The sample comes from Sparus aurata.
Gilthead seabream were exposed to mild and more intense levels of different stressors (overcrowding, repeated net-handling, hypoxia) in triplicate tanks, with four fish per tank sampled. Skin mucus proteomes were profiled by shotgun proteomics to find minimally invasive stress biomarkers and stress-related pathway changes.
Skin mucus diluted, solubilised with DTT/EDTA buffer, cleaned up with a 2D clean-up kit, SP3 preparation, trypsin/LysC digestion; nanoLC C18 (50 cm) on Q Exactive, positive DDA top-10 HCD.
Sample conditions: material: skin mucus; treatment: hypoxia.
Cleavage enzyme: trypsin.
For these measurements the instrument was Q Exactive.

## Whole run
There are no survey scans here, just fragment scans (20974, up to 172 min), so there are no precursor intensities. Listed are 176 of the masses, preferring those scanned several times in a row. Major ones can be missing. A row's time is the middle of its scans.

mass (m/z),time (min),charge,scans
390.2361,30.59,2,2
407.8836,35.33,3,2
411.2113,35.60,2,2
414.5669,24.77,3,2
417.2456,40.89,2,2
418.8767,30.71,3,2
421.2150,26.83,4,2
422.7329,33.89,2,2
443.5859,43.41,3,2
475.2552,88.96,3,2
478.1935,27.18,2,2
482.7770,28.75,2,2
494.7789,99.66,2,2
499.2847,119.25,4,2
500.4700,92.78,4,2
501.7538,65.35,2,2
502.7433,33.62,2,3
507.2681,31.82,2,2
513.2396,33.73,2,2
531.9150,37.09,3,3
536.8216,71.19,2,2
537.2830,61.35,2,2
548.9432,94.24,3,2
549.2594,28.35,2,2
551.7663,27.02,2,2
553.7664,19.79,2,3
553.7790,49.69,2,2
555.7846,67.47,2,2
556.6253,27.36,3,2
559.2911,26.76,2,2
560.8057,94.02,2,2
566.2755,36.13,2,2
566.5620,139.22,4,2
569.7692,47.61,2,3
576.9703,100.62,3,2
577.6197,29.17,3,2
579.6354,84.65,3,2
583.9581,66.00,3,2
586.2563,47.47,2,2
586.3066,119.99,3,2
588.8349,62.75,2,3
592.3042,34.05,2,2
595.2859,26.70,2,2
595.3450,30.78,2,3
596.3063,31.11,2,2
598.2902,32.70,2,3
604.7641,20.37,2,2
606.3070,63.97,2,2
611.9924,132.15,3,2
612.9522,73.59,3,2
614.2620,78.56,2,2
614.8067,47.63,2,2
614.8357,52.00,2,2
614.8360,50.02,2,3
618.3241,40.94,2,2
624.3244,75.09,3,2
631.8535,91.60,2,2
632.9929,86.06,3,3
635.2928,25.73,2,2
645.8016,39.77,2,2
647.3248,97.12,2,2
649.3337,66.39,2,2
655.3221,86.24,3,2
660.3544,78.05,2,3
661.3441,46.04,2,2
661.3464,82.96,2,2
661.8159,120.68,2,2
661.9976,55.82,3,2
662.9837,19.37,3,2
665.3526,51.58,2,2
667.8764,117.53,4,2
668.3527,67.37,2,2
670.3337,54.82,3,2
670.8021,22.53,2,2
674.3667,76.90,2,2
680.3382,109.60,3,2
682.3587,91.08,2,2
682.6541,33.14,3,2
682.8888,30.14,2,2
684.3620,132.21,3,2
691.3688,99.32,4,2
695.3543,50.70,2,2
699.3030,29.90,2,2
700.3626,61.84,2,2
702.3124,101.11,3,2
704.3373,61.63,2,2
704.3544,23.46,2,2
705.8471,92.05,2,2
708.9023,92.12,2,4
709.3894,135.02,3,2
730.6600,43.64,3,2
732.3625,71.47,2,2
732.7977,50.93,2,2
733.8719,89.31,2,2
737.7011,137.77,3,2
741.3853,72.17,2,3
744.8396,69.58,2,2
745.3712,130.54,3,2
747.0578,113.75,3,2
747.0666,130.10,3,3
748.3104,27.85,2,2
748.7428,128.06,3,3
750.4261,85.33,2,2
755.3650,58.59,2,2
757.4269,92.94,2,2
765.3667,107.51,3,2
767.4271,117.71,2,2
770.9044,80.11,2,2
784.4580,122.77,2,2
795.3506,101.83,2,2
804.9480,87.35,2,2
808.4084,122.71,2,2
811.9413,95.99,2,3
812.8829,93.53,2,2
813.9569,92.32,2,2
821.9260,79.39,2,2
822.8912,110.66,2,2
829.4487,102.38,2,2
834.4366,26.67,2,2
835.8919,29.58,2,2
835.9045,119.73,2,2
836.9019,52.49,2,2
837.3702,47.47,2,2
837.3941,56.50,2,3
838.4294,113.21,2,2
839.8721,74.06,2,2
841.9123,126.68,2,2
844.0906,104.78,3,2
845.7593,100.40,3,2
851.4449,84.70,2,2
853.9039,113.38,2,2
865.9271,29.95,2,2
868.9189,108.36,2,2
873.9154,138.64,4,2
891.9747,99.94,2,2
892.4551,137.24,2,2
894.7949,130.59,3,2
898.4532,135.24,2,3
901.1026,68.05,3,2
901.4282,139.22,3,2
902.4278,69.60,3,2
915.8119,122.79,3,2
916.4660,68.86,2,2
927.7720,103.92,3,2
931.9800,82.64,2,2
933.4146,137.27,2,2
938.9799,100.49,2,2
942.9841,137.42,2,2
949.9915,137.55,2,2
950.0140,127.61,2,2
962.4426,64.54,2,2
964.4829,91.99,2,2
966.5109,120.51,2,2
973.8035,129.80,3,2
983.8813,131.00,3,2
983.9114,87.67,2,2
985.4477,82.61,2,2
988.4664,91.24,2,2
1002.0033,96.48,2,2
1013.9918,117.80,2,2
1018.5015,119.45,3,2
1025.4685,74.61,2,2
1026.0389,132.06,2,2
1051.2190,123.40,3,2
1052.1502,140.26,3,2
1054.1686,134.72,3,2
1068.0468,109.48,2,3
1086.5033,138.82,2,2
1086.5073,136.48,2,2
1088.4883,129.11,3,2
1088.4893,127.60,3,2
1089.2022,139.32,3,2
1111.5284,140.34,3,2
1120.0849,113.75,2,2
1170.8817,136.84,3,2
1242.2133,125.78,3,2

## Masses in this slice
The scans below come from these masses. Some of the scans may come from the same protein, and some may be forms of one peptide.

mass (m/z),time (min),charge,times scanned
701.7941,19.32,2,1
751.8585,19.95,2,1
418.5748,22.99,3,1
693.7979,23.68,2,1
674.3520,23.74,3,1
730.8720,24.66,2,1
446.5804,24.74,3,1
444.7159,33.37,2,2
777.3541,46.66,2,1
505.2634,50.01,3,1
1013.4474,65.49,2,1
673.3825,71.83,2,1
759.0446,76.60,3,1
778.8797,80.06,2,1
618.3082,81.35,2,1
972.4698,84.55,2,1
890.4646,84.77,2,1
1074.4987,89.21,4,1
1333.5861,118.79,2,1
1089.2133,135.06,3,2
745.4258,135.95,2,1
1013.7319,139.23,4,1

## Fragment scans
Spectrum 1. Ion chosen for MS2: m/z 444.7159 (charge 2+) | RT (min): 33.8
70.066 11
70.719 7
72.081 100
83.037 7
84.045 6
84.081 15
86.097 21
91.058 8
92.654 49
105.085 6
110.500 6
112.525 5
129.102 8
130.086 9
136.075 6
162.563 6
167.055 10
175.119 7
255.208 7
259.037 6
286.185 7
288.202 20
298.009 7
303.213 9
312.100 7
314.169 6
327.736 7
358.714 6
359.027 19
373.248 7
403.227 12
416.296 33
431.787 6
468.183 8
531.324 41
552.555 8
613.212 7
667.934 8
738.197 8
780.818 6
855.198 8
Best hit: [-17.0265]-QMKDDIR
Conf.: 30%
From: MCF.2 cell line derived transforming sequence b (LOC115594489, A0A671VRU1), if the peptide is right
Annotated peaks: 84.045 [a1], 84.081 [imm. K-NH3], 86.097 [imm. L/I], 175.119 [y1], 288.202 [y2], 403.227 [y3], 468.183 [b4-H2O]

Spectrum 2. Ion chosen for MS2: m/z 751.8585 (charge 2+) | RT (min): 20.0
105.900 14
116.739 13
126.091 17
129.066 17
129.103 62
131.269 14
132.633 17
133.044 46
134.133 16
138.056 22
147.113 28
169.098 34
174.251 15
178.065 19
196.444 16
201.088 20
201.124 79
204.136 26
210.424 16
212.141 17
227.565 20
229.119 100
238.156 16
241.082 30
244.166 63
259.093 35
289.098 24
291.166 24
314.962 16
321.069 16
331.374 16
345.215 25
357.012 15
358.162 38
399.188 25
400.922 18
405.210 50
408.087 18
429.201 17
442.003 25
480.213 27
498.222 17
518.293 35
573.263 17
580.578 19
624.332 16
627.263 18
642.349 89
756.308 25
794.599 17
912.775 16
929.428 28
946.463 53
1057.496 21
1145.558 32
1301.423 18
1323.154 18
Best hit: VEEAQNNEALNSGK
Conf.: 99%
From: Keratin, type I cytoskeletal 18-like (LOC115577206, A0A671WW90) (or a close relative)
Annotated peaks: 129.103 [y1-H2O], 147.113 [y1], 201.124 [a2], 204.136 [y2], 229.119 [b2], 291.166 [y3], 358.162 [b3], 405.210 [y4], 429.201 [b4], 518.293 [y5], 929.428 [y9-NH3], 946.463 [y9], 1057.496 [y10-NH3], 1145.558 [y11]

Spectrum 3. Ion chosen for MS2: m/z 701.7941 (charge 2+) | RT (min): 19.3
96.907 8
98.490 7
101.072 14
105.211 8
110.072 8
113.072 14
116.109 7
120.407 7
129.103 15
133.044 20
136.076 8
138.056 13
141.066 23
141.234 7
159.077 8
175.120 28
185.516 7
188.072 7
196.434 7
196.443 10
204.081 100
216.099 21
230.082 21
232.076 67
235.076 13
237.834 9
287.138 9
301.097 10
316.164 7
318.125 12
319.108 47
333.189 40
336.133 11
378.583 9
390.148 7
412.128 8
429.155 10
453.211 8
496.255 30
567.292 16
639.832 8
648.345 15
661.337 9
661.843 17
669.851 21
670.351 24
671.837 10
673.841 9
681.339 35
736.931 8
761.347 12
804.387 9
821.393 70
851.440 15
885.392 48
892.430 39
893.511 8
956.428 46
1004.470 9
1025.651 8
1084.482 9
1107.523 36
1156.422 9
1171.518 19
Best hit: C[+57.0215]ASQAGM[+15.9949]NAYGTR
Conf.: 99%
From: Calponin (cnn2, A0A671UK19)
Annotated peaks: 101.072 [imm. Q], 133.044 [a1], 136.076 [imm. Y], 141.066 [int(AS-H2O)], 159.077 [int(AS)], 175.120 [y1], 204.081 [a2], 216.099 [int(SQ)], 232.076 [b2], 287.138 [int(ASQ)], 301.097 [b3-H2O], 316.164 [y3-NH3], 319.108 [b3], 333.189 [y3], 390.148 [int(AGM[+15.9949]N)], 429.155 [b4-H2O], 496.255 [y4], 567.292 [y5], 681.339 [y6], 821.393 [y8-CH4SO], 885.392 [y8], 892.430 [y9-CH4SO], 956.428 [y9], 1084.482 [y10], 1107.523 [y11-CH4SO], 1171.518 [y11]

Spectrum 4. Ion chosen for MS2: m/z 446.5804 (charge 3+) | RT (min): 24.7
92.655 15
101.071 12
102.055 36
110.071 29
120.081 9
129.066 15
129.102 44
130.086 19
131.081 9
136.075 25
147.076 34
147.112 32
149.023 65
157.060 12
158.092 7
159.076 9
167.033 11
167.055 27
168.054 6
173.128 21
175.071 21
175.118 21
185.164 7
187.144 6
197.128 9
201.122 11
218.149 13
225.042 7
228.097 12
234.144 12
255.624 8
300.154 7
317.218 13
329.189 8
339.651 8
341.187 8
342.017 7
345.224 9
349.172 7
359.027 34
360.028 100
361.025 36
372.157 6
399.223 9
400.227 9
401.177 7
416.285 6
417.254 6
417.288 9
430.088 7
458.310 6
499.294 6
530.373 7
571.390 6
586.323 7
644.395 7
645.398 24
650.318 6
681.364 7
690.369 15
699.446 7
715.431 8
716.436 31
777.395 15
Best hit: RDEHTGAIIVAR
Conf.: 90%
From: MAGUK p55 scaffold protein 7a (MPP7, A0A671YN75)
Annotated peaks: 102.055 [imm. E], 110.071 [imm. H], 158.092 [y1-NH3], 175.118 [y1], 339.651 [b6-H2O++], 345.224 [y3], 401.177 [b3], 458.310 [y4], 571.390 [y5], 699.446 [y7]
Likely also present: SSADIVVAK, charge 2, m/z 445.25; its peaks: 147.112 [y1], 175.071 [b2], 218.149 [y2], 317.218 [y3], 416.285 [y4], 644.395 [y6], 715.431 [y7]

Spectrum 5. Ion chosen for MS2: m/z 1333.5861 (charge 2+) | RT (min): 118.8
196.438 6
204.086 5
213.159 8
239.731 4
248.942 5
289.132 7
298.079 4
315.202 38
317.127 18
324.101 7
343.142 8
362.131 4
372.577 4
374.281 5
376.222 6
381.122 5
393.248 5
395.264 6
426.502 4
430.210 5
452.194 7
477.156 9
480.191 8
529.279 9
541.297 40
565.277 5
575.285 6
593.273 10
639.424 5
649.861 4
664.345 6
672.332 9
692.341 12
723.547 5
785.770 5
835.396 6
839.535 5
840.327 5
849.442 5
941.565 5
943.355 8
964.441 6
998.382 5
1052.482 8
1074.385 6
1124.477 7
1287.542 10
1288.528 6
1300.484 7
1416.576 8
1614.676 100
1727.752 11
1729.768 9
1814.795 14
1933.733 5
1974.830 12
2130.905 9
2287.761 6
Best hit: VLYC[+57.0215]GVC[+57.0215]SLPTEYC[+57.0215]EYMPEPAK
Conf.: 99%
From: Density-regulated protein (DENR, A0A671UNI0)
Annotated peaks: 213.159 [b2], 315.202 [y3], 317.127 [int(C[+57.0215]GV)], 324.101 [int(YC[+57.0215])], 376.222 [b3], 381.122 [int(YC[+57.0215]G)], 477.156 [int(C[+57.0215]GVC[+57.0215])], 480.191 [int(YC[+57.0215]GV)], 541.297 [y5], 565.277 [a5], 593.273 [b5], 664.345 [a6], 672.332 [y6], 692.341 [b6], 835.396 [y7], 964.441 [y8], 1052.482 [b9], 1124.477 [y9], 1287.542 [y10], 1416.576 [y11], 1614.676 [y13], 1727.752 [y14], 1814.795 [y15], 1974.830 [y16], 2130.905 [y18]

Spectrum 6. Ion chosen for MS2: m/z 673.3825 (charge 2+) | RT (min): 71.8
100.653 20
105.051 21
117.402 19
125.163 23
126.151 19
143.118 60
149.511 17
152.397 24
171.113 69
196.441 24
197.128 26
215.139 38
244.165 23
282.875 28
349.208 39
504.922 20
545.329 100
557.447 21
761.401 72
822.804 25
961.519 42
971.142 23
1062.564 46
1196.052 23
Best hit: GLITSISEPVTTK
Conf.: 99%
From: Olfactomedin-like (LOC115586035, A0A671WGU0)
Annotated peaks: 143.118 [a2], 171.113 [b2], 197.128 [int(PV)], 215.139 [int(IT)], 349.208 [y3], 545.329 [y5], 761.401 [y7], 961.519 [y9], 1062.564 [y10]

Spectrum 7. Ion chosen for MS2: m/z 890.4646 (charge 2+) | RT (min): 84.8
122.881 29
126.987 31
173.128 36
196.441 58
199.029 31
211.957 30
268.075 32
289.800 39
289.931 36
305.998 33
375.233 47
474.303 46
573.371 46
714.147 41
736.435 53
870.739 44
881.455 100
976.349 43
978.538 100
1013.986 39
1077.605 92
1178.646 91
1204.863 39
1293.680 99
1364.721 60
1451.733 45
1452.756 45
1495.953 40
Best hit: ISQSADTVNQYVVSLR
Conf.: 99%
From: Apolipoprotein A-IV (LOC115578371, A0A671Z2I7)
Annotated peaks: 173.128 [a2], 375.233 [y3], 474.303 [y4], 573.371 [y5], 736.435 [y6], 881.455 [precursor-H2O++], 978.538 [y8], 1077.605 [y9], 1178.646 [y10], 1293.680 [y11], 1364.721 [y12]

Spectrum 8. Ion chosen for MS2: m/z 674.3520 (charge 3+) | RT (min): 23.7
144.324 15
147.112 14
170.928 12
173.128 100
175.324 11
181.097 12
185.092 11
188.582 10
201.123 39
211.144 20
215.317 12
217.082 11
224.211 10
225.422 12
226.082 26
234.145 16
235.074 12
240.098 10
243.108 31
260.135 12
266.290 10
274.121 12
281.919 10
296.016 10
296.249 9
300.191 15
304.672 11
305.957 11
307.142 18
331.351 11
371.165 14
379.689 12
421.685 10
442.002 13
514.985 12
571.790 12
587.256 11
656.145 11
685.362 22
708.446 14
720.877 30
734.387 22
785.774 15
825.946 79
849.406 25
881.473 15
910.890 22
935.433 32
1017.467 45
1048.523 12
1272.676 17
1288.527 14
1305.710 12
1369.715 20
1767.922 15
Best hit: NQQPLAPQTVRPASANNSK
Conf.: 90%
From: SCY1 like pseudokinase 2 (SCYL2, A0A671VR99)
Annotated peaks: 147.112 [y1], 226.082 [b2-NH3], 234.145 [y2], 243.108 [b2], 371.165 [b3], 685.362 [y13++], 720.877 [y14++], 825.946 [y16++], 881.473 [y17-NH3++], 1272.676 [y12], 1369.715 [y13]

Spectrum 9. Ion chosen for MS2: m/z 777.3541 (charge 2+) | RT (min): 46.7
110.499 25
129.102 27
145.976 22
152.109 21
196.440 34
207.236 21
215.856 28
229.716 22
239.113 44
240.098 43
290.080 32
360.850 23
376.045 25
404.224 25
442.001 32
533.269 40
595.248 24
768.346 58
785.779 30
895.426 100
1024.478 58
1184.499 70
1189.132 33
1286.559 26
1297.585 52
Best hit: QQIC[+57.0215]EAYQEATGR
Conf.: 99%
From: Annexin (ANXA3, A0A671XHX9)
Annotated peaks: 239.113 [b2-H2O], 240.098 [b2-NH3], 290.080 [int(C[+57.0215]E)], 404.224 [y4], 533.269 [y5], 768.346 [precursor-H2O++], 895.426 [y8], 1024.478 [y9], 1184.499 [y10], 1297.585 [y11]

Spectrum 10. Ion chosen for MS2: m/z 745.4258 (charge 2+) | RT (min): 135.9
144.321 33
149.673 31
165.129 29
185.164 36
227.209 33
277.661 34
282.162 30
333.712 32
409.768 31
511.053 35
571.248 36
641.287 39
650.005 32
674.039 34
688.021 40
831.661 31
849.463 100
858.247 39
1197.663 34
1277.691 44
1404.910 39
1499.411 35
Best hit: IVVSELPMISFVR
Conf.: 55%
From: a variant or close relative of Si:dkey-85k7.12 (A0A671UPQ6), if the peptide is right
Annotated peaks: 185.164 [a2], 849.463 [y7], 1277.691 [y11]

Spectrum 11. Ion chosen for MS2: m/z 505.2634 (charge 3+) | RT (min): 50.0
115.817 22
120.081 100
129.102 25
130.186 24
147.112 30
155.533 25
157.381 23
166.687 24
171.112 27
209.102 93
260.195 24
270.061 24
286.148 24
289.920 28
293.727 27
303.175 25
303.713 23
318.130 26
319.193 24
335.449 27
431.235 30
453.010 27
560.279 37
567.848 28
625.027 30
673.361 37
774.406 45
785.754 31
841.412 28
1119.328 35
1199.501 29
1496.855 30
Best hit: AHISFSPTLEQQR
Conf.: 99%
From: Inter-alpha-trypsin inhibitor heavy chain H3 (ITIH3, A0A671VC43)
Annotated peaks: 120.081 [imm. F], 209.102 [b2], 286.148 [y2-NH3], 303.175 [y2], 431.235 [y3], 560.279 [y4], 673.361 [y5], 774.406 [y6], 841.412 [b8]

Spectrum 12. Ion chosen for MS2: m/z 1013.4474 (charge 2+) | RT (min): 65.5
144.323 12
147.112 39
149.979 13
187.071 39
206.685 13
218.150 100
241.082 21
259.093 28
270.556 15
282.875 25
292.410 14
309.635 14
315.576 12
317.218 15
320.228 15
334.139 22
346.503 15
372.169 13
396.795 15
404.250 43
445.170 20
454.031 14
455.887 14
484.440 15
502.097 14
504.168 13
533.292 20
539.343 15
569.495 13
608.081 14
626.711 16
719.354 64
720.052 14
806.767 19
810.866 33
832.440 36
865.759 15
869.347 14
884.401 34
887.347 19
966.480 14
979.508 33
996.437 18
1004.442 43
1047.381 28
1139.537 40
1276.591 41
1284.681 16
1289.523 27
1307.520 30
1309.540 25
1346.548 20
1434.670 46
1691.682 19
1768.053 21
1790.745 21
Best hit: EEFGEGTHC[+57.0215]FIGEESVAK
Conf.: 99%
From: Inositol-1-monophosphatase (LOC115570187, A0A671WGG2)
Annotated peaks: 147.112 [y1], 187.071 [int(GE)], 218.150 [y2], 241.082 [b2-H2O], 259.093 [b2], 317.218 [y3], 334.139 [int(EFG)], 404.250 [y4], 445.170 [b4-H2O], 533.292 [y5], 719.354 [y7], 810.866 [y15++], 832.440 [y8], 869.347 [b8-H2O], 884.401 [y16++], 887.347 [b8], 979.508 [y9], 1004.442 [precursor-H2O++], 1047.381 [b9], 1139.537 [y10], 1276.591 [y11], 1289.523 [b11-H2O], 1346.548 [b12-H2O], 1434.670 [y13]

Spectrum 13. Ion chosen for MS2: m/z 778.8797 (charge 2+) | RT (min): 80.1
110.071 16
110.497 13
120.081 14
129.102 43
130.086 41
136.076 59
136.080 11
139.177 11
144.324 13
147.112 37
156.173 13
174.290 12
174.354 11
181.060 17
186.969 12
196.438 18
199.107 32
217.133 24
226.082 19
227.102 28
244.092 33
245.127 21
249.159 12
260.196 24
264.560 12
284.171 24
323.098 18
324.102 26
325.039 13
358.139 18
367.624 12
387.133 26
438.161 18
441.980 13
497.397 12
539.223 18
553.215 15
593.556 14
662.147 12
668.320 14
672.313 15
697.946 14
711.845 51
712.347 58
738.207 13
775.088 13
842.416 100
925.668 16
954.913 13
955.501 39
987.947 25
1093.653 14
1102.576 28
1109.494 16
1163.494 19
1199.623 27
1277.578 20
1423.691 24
Best hit: ENNPFLGIDC[+57.0215]LHK
Conf.: 99%
From: T-complex protein 1 subunit epsilon (CCT5, A0A671XH78)
Annotated peaks: 110.071 [imm. H], 120.081 [imm. F], 129.102 [y1-H2O], 130.086 [y1-NH3], 147.112 [y1], 226.082 [b2-H2O], 244.092 [b2], 284.171 [y2], 358.139 [b3], 438.161 [b4-NH3], 672.313 [y5], 842.416 [y7], 955.501 [y8], 1102.576 [y9], 1199.623 [y10]

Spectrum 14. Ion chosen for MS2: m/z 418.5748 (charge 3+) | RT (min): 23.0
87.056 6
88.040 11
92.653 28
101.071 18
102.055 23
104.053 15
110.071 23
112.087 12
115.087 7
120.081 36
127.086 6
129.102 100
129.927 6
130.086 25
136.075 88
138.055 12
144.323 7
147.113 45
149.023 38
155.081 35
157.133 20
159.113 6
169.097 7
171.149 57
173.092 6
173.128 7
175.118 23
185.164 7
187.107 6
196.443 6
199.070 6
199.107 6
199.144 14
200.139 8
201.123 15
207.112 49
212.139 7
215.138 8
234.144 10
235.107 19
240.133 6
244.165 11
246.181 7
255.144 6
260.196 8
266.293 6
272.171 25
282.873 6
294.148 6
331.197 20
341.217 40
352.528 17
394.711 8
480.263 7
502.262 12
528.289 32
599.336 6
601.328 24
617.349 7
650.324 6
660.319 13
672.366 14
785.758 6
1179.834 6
Best hit: VVPGIKEEAPSK
Conf.: 99%
From: MAGUK p55 scaffold protein 7a (MPP7, A0A671YN75)
Annotated peaks: 102.055 [imm. E], 129.102 [y1-H2O], 130.086 [y1-NH3], 147.113 [y1], 171.149 [a2], 199.144 [b2], 234.144 [y2], 331.197 [y3], 352.528 [y10+++], 394.711 [y7++], 528.289 [y10++], 660.319 [y6]

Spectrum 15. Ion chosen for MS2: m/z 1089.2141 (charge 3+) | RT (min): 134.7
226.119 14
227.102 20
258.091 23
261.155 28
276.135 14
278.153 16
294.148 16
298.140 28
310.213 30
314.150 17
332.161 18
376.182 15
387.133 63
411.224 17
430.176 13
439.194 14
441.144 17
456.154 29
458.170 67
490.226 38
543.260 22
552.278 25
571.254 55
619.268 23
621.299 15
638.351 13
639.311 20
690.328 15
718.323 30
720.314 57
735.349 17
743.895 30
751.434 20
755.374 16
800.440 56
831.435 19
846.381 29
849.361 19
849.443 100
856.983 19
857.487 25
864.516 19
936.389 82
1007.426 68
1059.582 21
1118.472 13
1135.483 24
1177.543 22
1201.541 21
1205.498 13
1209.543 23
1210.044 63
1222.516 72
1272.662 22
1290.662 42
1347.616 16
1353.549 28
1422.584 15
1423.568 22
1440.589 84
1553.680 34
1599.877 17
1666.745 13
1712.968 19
Best hit: ETAHLSPIPLSGSPVLLISMSQASETENDNK
Conf.: 99%
From: protein-arginine deiminase (PADI1, A0A671YIK1)
Annotated peaks: 261.155 [y2], 310.213 [int(PVL)], 314.150 [int(ISM-H2O)], 332.161 [int(ISM)], 376.182 [y3], 439.194 [b4], 490.226 [y4], 552.278 [b5], 619.268 [y5], 621.299 [b6-H2O], 639.311 [b6], 720.314 [y6], 743.895 [b15++], 800.440 [b16++], 831.435 [b8-H2O], 849.361 [y7], 849.443 [b8], 856.983 [b17++], 857.487 [b17++ isotope], 936.389 [y8], 1007.426 [y9], 1059.582 [b10], 1135.483 [y10], 1205.498 [y11-NH3], 1222.516 [y11], 1272.662 [b13-H2O], 1290.662 [b13], 1353.549 [y12], 1422.584 [y13-H2O], 1423.568 [y13-NH3], 1440.589 [y13], 1553.680 [y14], 1599.877 [b16], 1666.745 [y15], 1712.968 [b17]

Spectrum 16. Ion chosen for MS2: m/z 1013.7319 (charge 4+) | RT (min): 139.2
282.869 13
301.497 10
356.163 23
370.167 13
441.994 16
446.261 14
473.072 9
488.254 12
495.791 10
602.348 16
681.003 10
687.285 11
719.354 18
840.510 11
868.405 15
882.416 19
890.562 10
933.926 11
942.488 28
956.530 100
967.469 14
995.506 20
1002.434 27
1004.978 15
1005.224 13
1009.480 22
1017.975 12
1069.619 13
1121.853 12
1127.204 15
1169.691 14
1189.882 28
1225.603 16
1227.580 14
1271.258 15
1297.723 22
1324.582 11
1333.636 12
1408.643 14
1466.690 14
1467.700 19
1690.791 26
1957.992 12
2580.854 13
Best hit: QLMLSVSQEDHSGSASFAC[+57.0215]VLLSHGDEGIIYGTDGLEK with an M+1 precursor
Conf.: 55%
From: Caspase-3 (CASP3, A0A671VEE6), if the peptide is right
Annotated peaks: 356.163 [b3-NH3], 446.261 [y4], 719.354 [y7], 882.416 [y8], 995.506 [y9], 1127.204 [y32+++], 1466.690 [y14], 1467.700 [y14 isotope], 1690.791 [y16]

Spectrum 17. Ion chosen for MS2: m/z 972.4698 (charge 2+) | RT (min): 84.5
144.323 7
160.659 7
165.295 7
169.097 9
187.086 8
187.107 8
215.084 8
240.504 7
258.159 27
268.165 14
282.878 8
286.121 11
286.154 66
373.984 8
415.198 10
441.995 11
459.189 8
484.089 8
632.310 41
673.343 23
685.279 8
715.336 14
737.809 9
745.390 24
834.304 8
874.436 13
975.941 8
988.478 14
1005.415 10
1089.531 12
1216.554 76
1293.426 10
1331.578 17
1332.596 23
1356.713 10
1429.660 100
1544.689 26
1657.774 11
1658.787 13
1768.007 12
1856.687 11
Best hit: VSVVDIDPC[+57.0215]ASQPC[+57.0215]QLR
Conf.: 90%
From: NPC intracellular cholesterol transporter 2 (NPC2, A0A671U8U5)
Annotated peaks: 169.097 [b2-H2O], 187.107 [b2], 268.165 [b3-H2O], 673.343 [y5], 1216.554 [y10], 1331.578 [y11]
Likely also present: VWLDPNETNEIANANSR, charge 2, m/z 971.97; its peaks: 286.154 [b2], 632.310 [y6], 745.390 [y7], 874.436 [y8], 988.478 [y9], 1089.531 [y10], 1429.660 [y13], 1544.689 [y14], 1657.774 [y15]

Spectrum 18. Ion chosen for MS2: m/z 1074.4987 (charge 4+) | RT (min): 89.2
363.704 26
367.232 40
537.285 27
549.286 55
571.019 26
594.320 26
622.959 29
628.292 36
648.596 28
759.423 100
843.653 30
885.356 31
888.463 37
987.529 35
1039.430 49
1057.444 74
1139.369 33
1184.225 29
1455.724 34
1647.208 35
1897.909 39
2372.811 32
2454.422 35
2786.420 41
Best hit: RYGGEGAESM[+15.9949]MGC[+57.0215]FYELFYQLAHSGVTDVVIGMPHRGR with an M+1 precursor
Conf.: 15%
Next best: DFTLAPSYSHAHSIEGPSAVLYGEALYYHC[+57.0215]YSSADVC[+57.0215]R with an M+1 precursor, 10%
Annotated peaks (first sequence): no ion series assigned

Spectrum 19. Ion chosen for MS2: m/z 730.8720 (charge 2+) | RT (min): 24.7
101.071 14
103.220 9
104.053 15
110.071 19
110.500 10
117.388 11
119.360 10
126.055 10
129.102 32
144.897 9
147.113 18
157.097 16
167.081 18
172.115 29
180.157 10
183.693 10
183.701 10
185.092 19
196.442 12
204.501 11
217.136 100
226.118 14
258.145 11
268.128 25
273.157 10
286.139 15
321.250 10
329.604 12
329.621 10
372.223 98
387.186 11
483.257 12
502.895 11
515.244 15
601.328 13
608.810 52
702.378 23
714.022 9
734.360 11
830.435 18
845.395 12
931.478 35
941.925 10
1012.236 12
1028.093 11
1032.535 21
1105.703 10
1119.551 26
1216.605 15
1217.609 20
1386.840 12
Best hit: MLPSTTQTTQPQK
Conf.: 99%
From: Ubiquitin associated protein 2b (LOC115581831, A0A671VN86)
Annotated peaks: 101.071 [imm. Q], 104.053 [imm. M], 129.102 [y1-H2O], 147.113 [y1], 157.097 [int(PS-CO)], 167.081 [int(PS-H2O)], 185.092 [int(PS)], 217.136 [a2], 226.118 [int(QP)], 258.145 [y2-NH3], 268.128 [int(PST-H2O)], 286.139 [int(PST)], 372.223 [y3], 387.186 [int(PSTT)], 483.257 [y4-NH3], 515.244 [int(PSTTQ)], 601.328 [y5], 608.810 [y11++], 702.378 [y6], 830.435 [y7], 931.478 [y8], 1032.535 [y9], 1119.551 [y10], 1216.605 [y11], 1217.609 [y11 isotope]

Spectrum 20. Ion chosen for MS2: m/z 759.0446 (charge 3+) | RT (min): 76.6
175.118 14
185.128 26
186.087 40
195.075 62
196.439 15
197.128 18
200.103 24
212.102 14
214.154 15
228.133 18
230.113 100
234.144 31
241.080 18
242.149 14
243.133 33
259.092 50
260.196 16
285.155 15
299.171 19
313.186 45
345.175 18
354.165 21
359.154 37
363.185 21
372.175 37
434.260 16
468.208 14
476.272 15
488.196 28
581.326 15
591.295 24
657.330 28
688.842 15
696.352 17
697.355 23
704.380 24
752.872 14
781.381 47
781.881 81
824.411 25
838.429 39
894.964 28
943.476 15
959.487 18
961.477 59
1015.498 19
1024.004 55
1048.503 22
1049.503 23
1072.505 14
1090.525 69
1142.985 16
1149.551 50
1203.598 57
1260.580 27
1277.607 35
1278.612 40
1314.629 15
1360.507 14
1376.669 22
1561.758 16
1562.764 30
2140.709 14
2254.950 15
Best hit: TQEELLGQVQTSHQDFSSLK
Conf.: 75%
Annotated peaks: 212.102 [b2-H2O], 230.113 [b2], 260.196 [y2], 285.155 [int(GQV)], 299.171 [int(LGQ)], 354.165 [int(EEL-H2O)], 359.154 [b3], 372.175 [int(EEL)], 434.260 [y4], 488.196 [b4], 581.326 [y5], 688.842 [y12++], 696.352 [y6], 752.872 [y13++], 781.381 [y14++], 781.881 [b14-NH3++], 824.411 [y7], 961.477 [y8], 1048.503 [y9], 1049.503 [y9 isotope], 1149.551 [y10], 1260.580 [y11-NH3], 1277.607 [y11], 1278.612 [y11 isotope], 1376.669 [y12], 1561.758 [y14], 1562.764 [y14 isotope]

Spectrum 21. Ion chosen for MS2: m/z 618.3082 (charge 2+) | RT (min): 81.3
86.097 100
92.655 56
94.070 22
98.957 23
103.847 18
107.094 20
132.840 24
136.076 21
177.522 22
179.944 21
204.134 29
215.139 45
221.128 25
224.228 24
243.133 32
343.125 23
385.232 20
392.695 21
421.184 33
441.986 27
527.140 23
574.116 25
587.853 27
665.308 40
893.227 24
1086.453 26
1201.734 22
Best hit: ELLSQMIGC[+57.0215]GK
Conf.: 90%
From: Si:dkey-85k7.12 (A0A671UPQ6)
Annotated peaks: 86.097 [imm. L/I], 204.134 [y2], 215.139 [a2], 243.133 [b2], 421.184 [y4], 665.308 [y6]

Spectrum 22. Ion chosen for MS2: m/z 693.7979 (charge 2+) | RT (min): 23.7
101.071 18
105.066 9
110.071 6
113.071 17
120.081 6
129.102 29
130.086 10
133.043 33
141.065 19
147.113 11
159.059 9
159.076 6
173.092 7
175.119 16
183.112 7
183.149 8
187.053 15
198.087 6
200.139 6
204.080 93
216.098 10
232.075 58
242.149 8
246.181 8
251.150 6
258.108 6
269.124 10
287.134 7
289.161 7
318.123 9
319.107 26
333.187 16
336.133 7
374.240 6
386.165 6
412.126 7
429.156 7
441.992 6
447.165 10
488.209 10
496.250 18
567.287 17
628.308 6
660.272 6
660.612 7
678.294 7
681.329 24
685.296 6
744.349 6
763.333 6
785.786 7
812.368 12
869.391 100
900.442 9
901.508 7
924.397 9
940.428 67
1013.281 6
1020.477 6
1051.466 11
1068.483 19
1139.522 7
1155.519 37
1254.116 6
Relative to scan 3, the neutral mass is about 15.99 Da lighter. Shared peaks include scan 3's b2, b3, y1, y3, y4, y5 and y6. Shifted by that mass: scan 3's y8 to 869.391, y9 to 940.428, y10 to 1068.483, y11 to 1155.519.
Best hit: C[+57.0215]ASQAGMNAYGTR
Conf.: 99%
From: Calponin (cnn2, A0A671UK19)
Annotated peaks: 101.071 [imm. Q], 133.043 [a1], 141.065 [int(AS-H2O)], 159.076 [int(AS)], 175.119 [y1], 198.087 [int(SQ-H2O)], 204.080 [a2], 216.098 [int(SQ)], 232.075 [b2], 269.124 [int(ASQ-H2O)], 287.134 [int(ASQ)], 319.107 [b3], 333.187 [y3], 429.156 [b4-H2O], 447.165 [b4], 496.250 [y4], 567.287 [y5], 681.329 [y6], 812.368 [y7], 869.391 [y8], 940.428 [y9], 1051.466 [y10-NH3], 1068.483 [y10], 1155.519 [y11]

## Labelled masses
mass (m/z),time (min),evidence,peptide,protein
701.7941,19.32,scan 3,C[+57.0215]ASQAGM[+15.9949]NAYGTR,cnn2
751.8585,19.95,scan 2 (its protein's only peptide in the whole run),VEEAQNNEALNSGK,"Keratin, type I cytoskeletal 18-like (A0A671WW90) (or a close relative) (rests on one peptide)"
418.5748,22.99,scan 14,VVPGIKEEAPSK,MPP7
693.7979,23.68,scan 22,C[+57.0215]ASQAGMNAYGTR,cnn2
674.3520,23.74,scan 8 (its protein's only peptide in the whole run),NQQPLAPQTVRPASANNSK,SCYL2 (rests on one peptide)
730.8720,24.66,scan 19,MLPSTTQTTQPQK,Ubiquitin associated protein 2b (A0A671VN86)
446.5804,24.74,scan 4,RDEHTGAIIVAR,MPP7
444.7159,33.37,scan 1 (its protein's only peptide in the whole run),[-17.0265]-QMKDDIR (only a guess),"MCF.2 cell line derived transforming sequence b (A0A671VRU1), if the peptide is right (rests on one peptide)"
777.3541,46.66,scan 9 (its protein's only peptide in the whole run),QQIC[+57.0215]EAYQEATGR,ANXA3 (rests on one peptide)
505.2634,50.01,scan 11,AHISFSPTLEQQR,ITIH3
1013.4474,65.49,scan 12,EEFGEGTHC[+57.0215]FIGEESVAK,Inositol-1-monophosphatase (A0A671WGG2)
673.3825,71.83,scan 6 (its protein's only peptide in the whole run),GLITSISEPVTTK,Olfactomedin-like (A0A671WGU0) (rests on one peptide)
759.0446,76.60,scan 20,TQEELLGQVQTSHQDFSSLK (uncertain),-
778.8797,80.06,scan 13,ENNPFLGIDC[+57.0215]LHK,CCT5
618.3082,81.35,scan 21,ELLSQMIGC[+57.0215]GK,Si:dkey-85k7.12 (A0A671UPQ6)
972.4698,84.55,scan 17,VSVVDIDPC[+57.0215]ASQPC[+57.0215]QLR,NPC2
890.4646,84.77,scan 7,ISQSADTVNQYVVSLR,Apolipoprotein A-IV (A0A671Z2I7)
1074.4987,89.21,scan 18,RYGGEGAESM[+15.9949]MGC[+57.0215]FYELFYQLAHSGVTDVVIGMPHRGR with an M+1 precursor (only a guess),-
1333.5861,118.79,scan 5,VLYC[+57.0215]GVC[+57.0215]SLPTEYC[+57.0215]EYMPEPAK,DENR
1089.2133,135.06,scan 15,ETAHLSPIPLSGSPVLLISMSQASETENDNK,PADI1
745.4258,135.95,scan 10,IVVSELPMISFVR (uncertain),"a variant or close relative of Si:dkey-85k7.12 (A0A671UPQ6), if the peptide is right"
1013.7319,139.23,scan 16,QLMLSVSQEDHSGSASFAC[+57.0215]VLLSHGDEGIIYGTDGLEK with an M+1 precursor (uncertain),"CASP3, if the peptide is right"

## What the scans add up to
- Scans 4 and 14: 2 peptides of MAGUK p55 scaffold protein 7a (MPP7, A0A671YN75). These scans cover residues 155-166 and 216-227 of its 615 residues.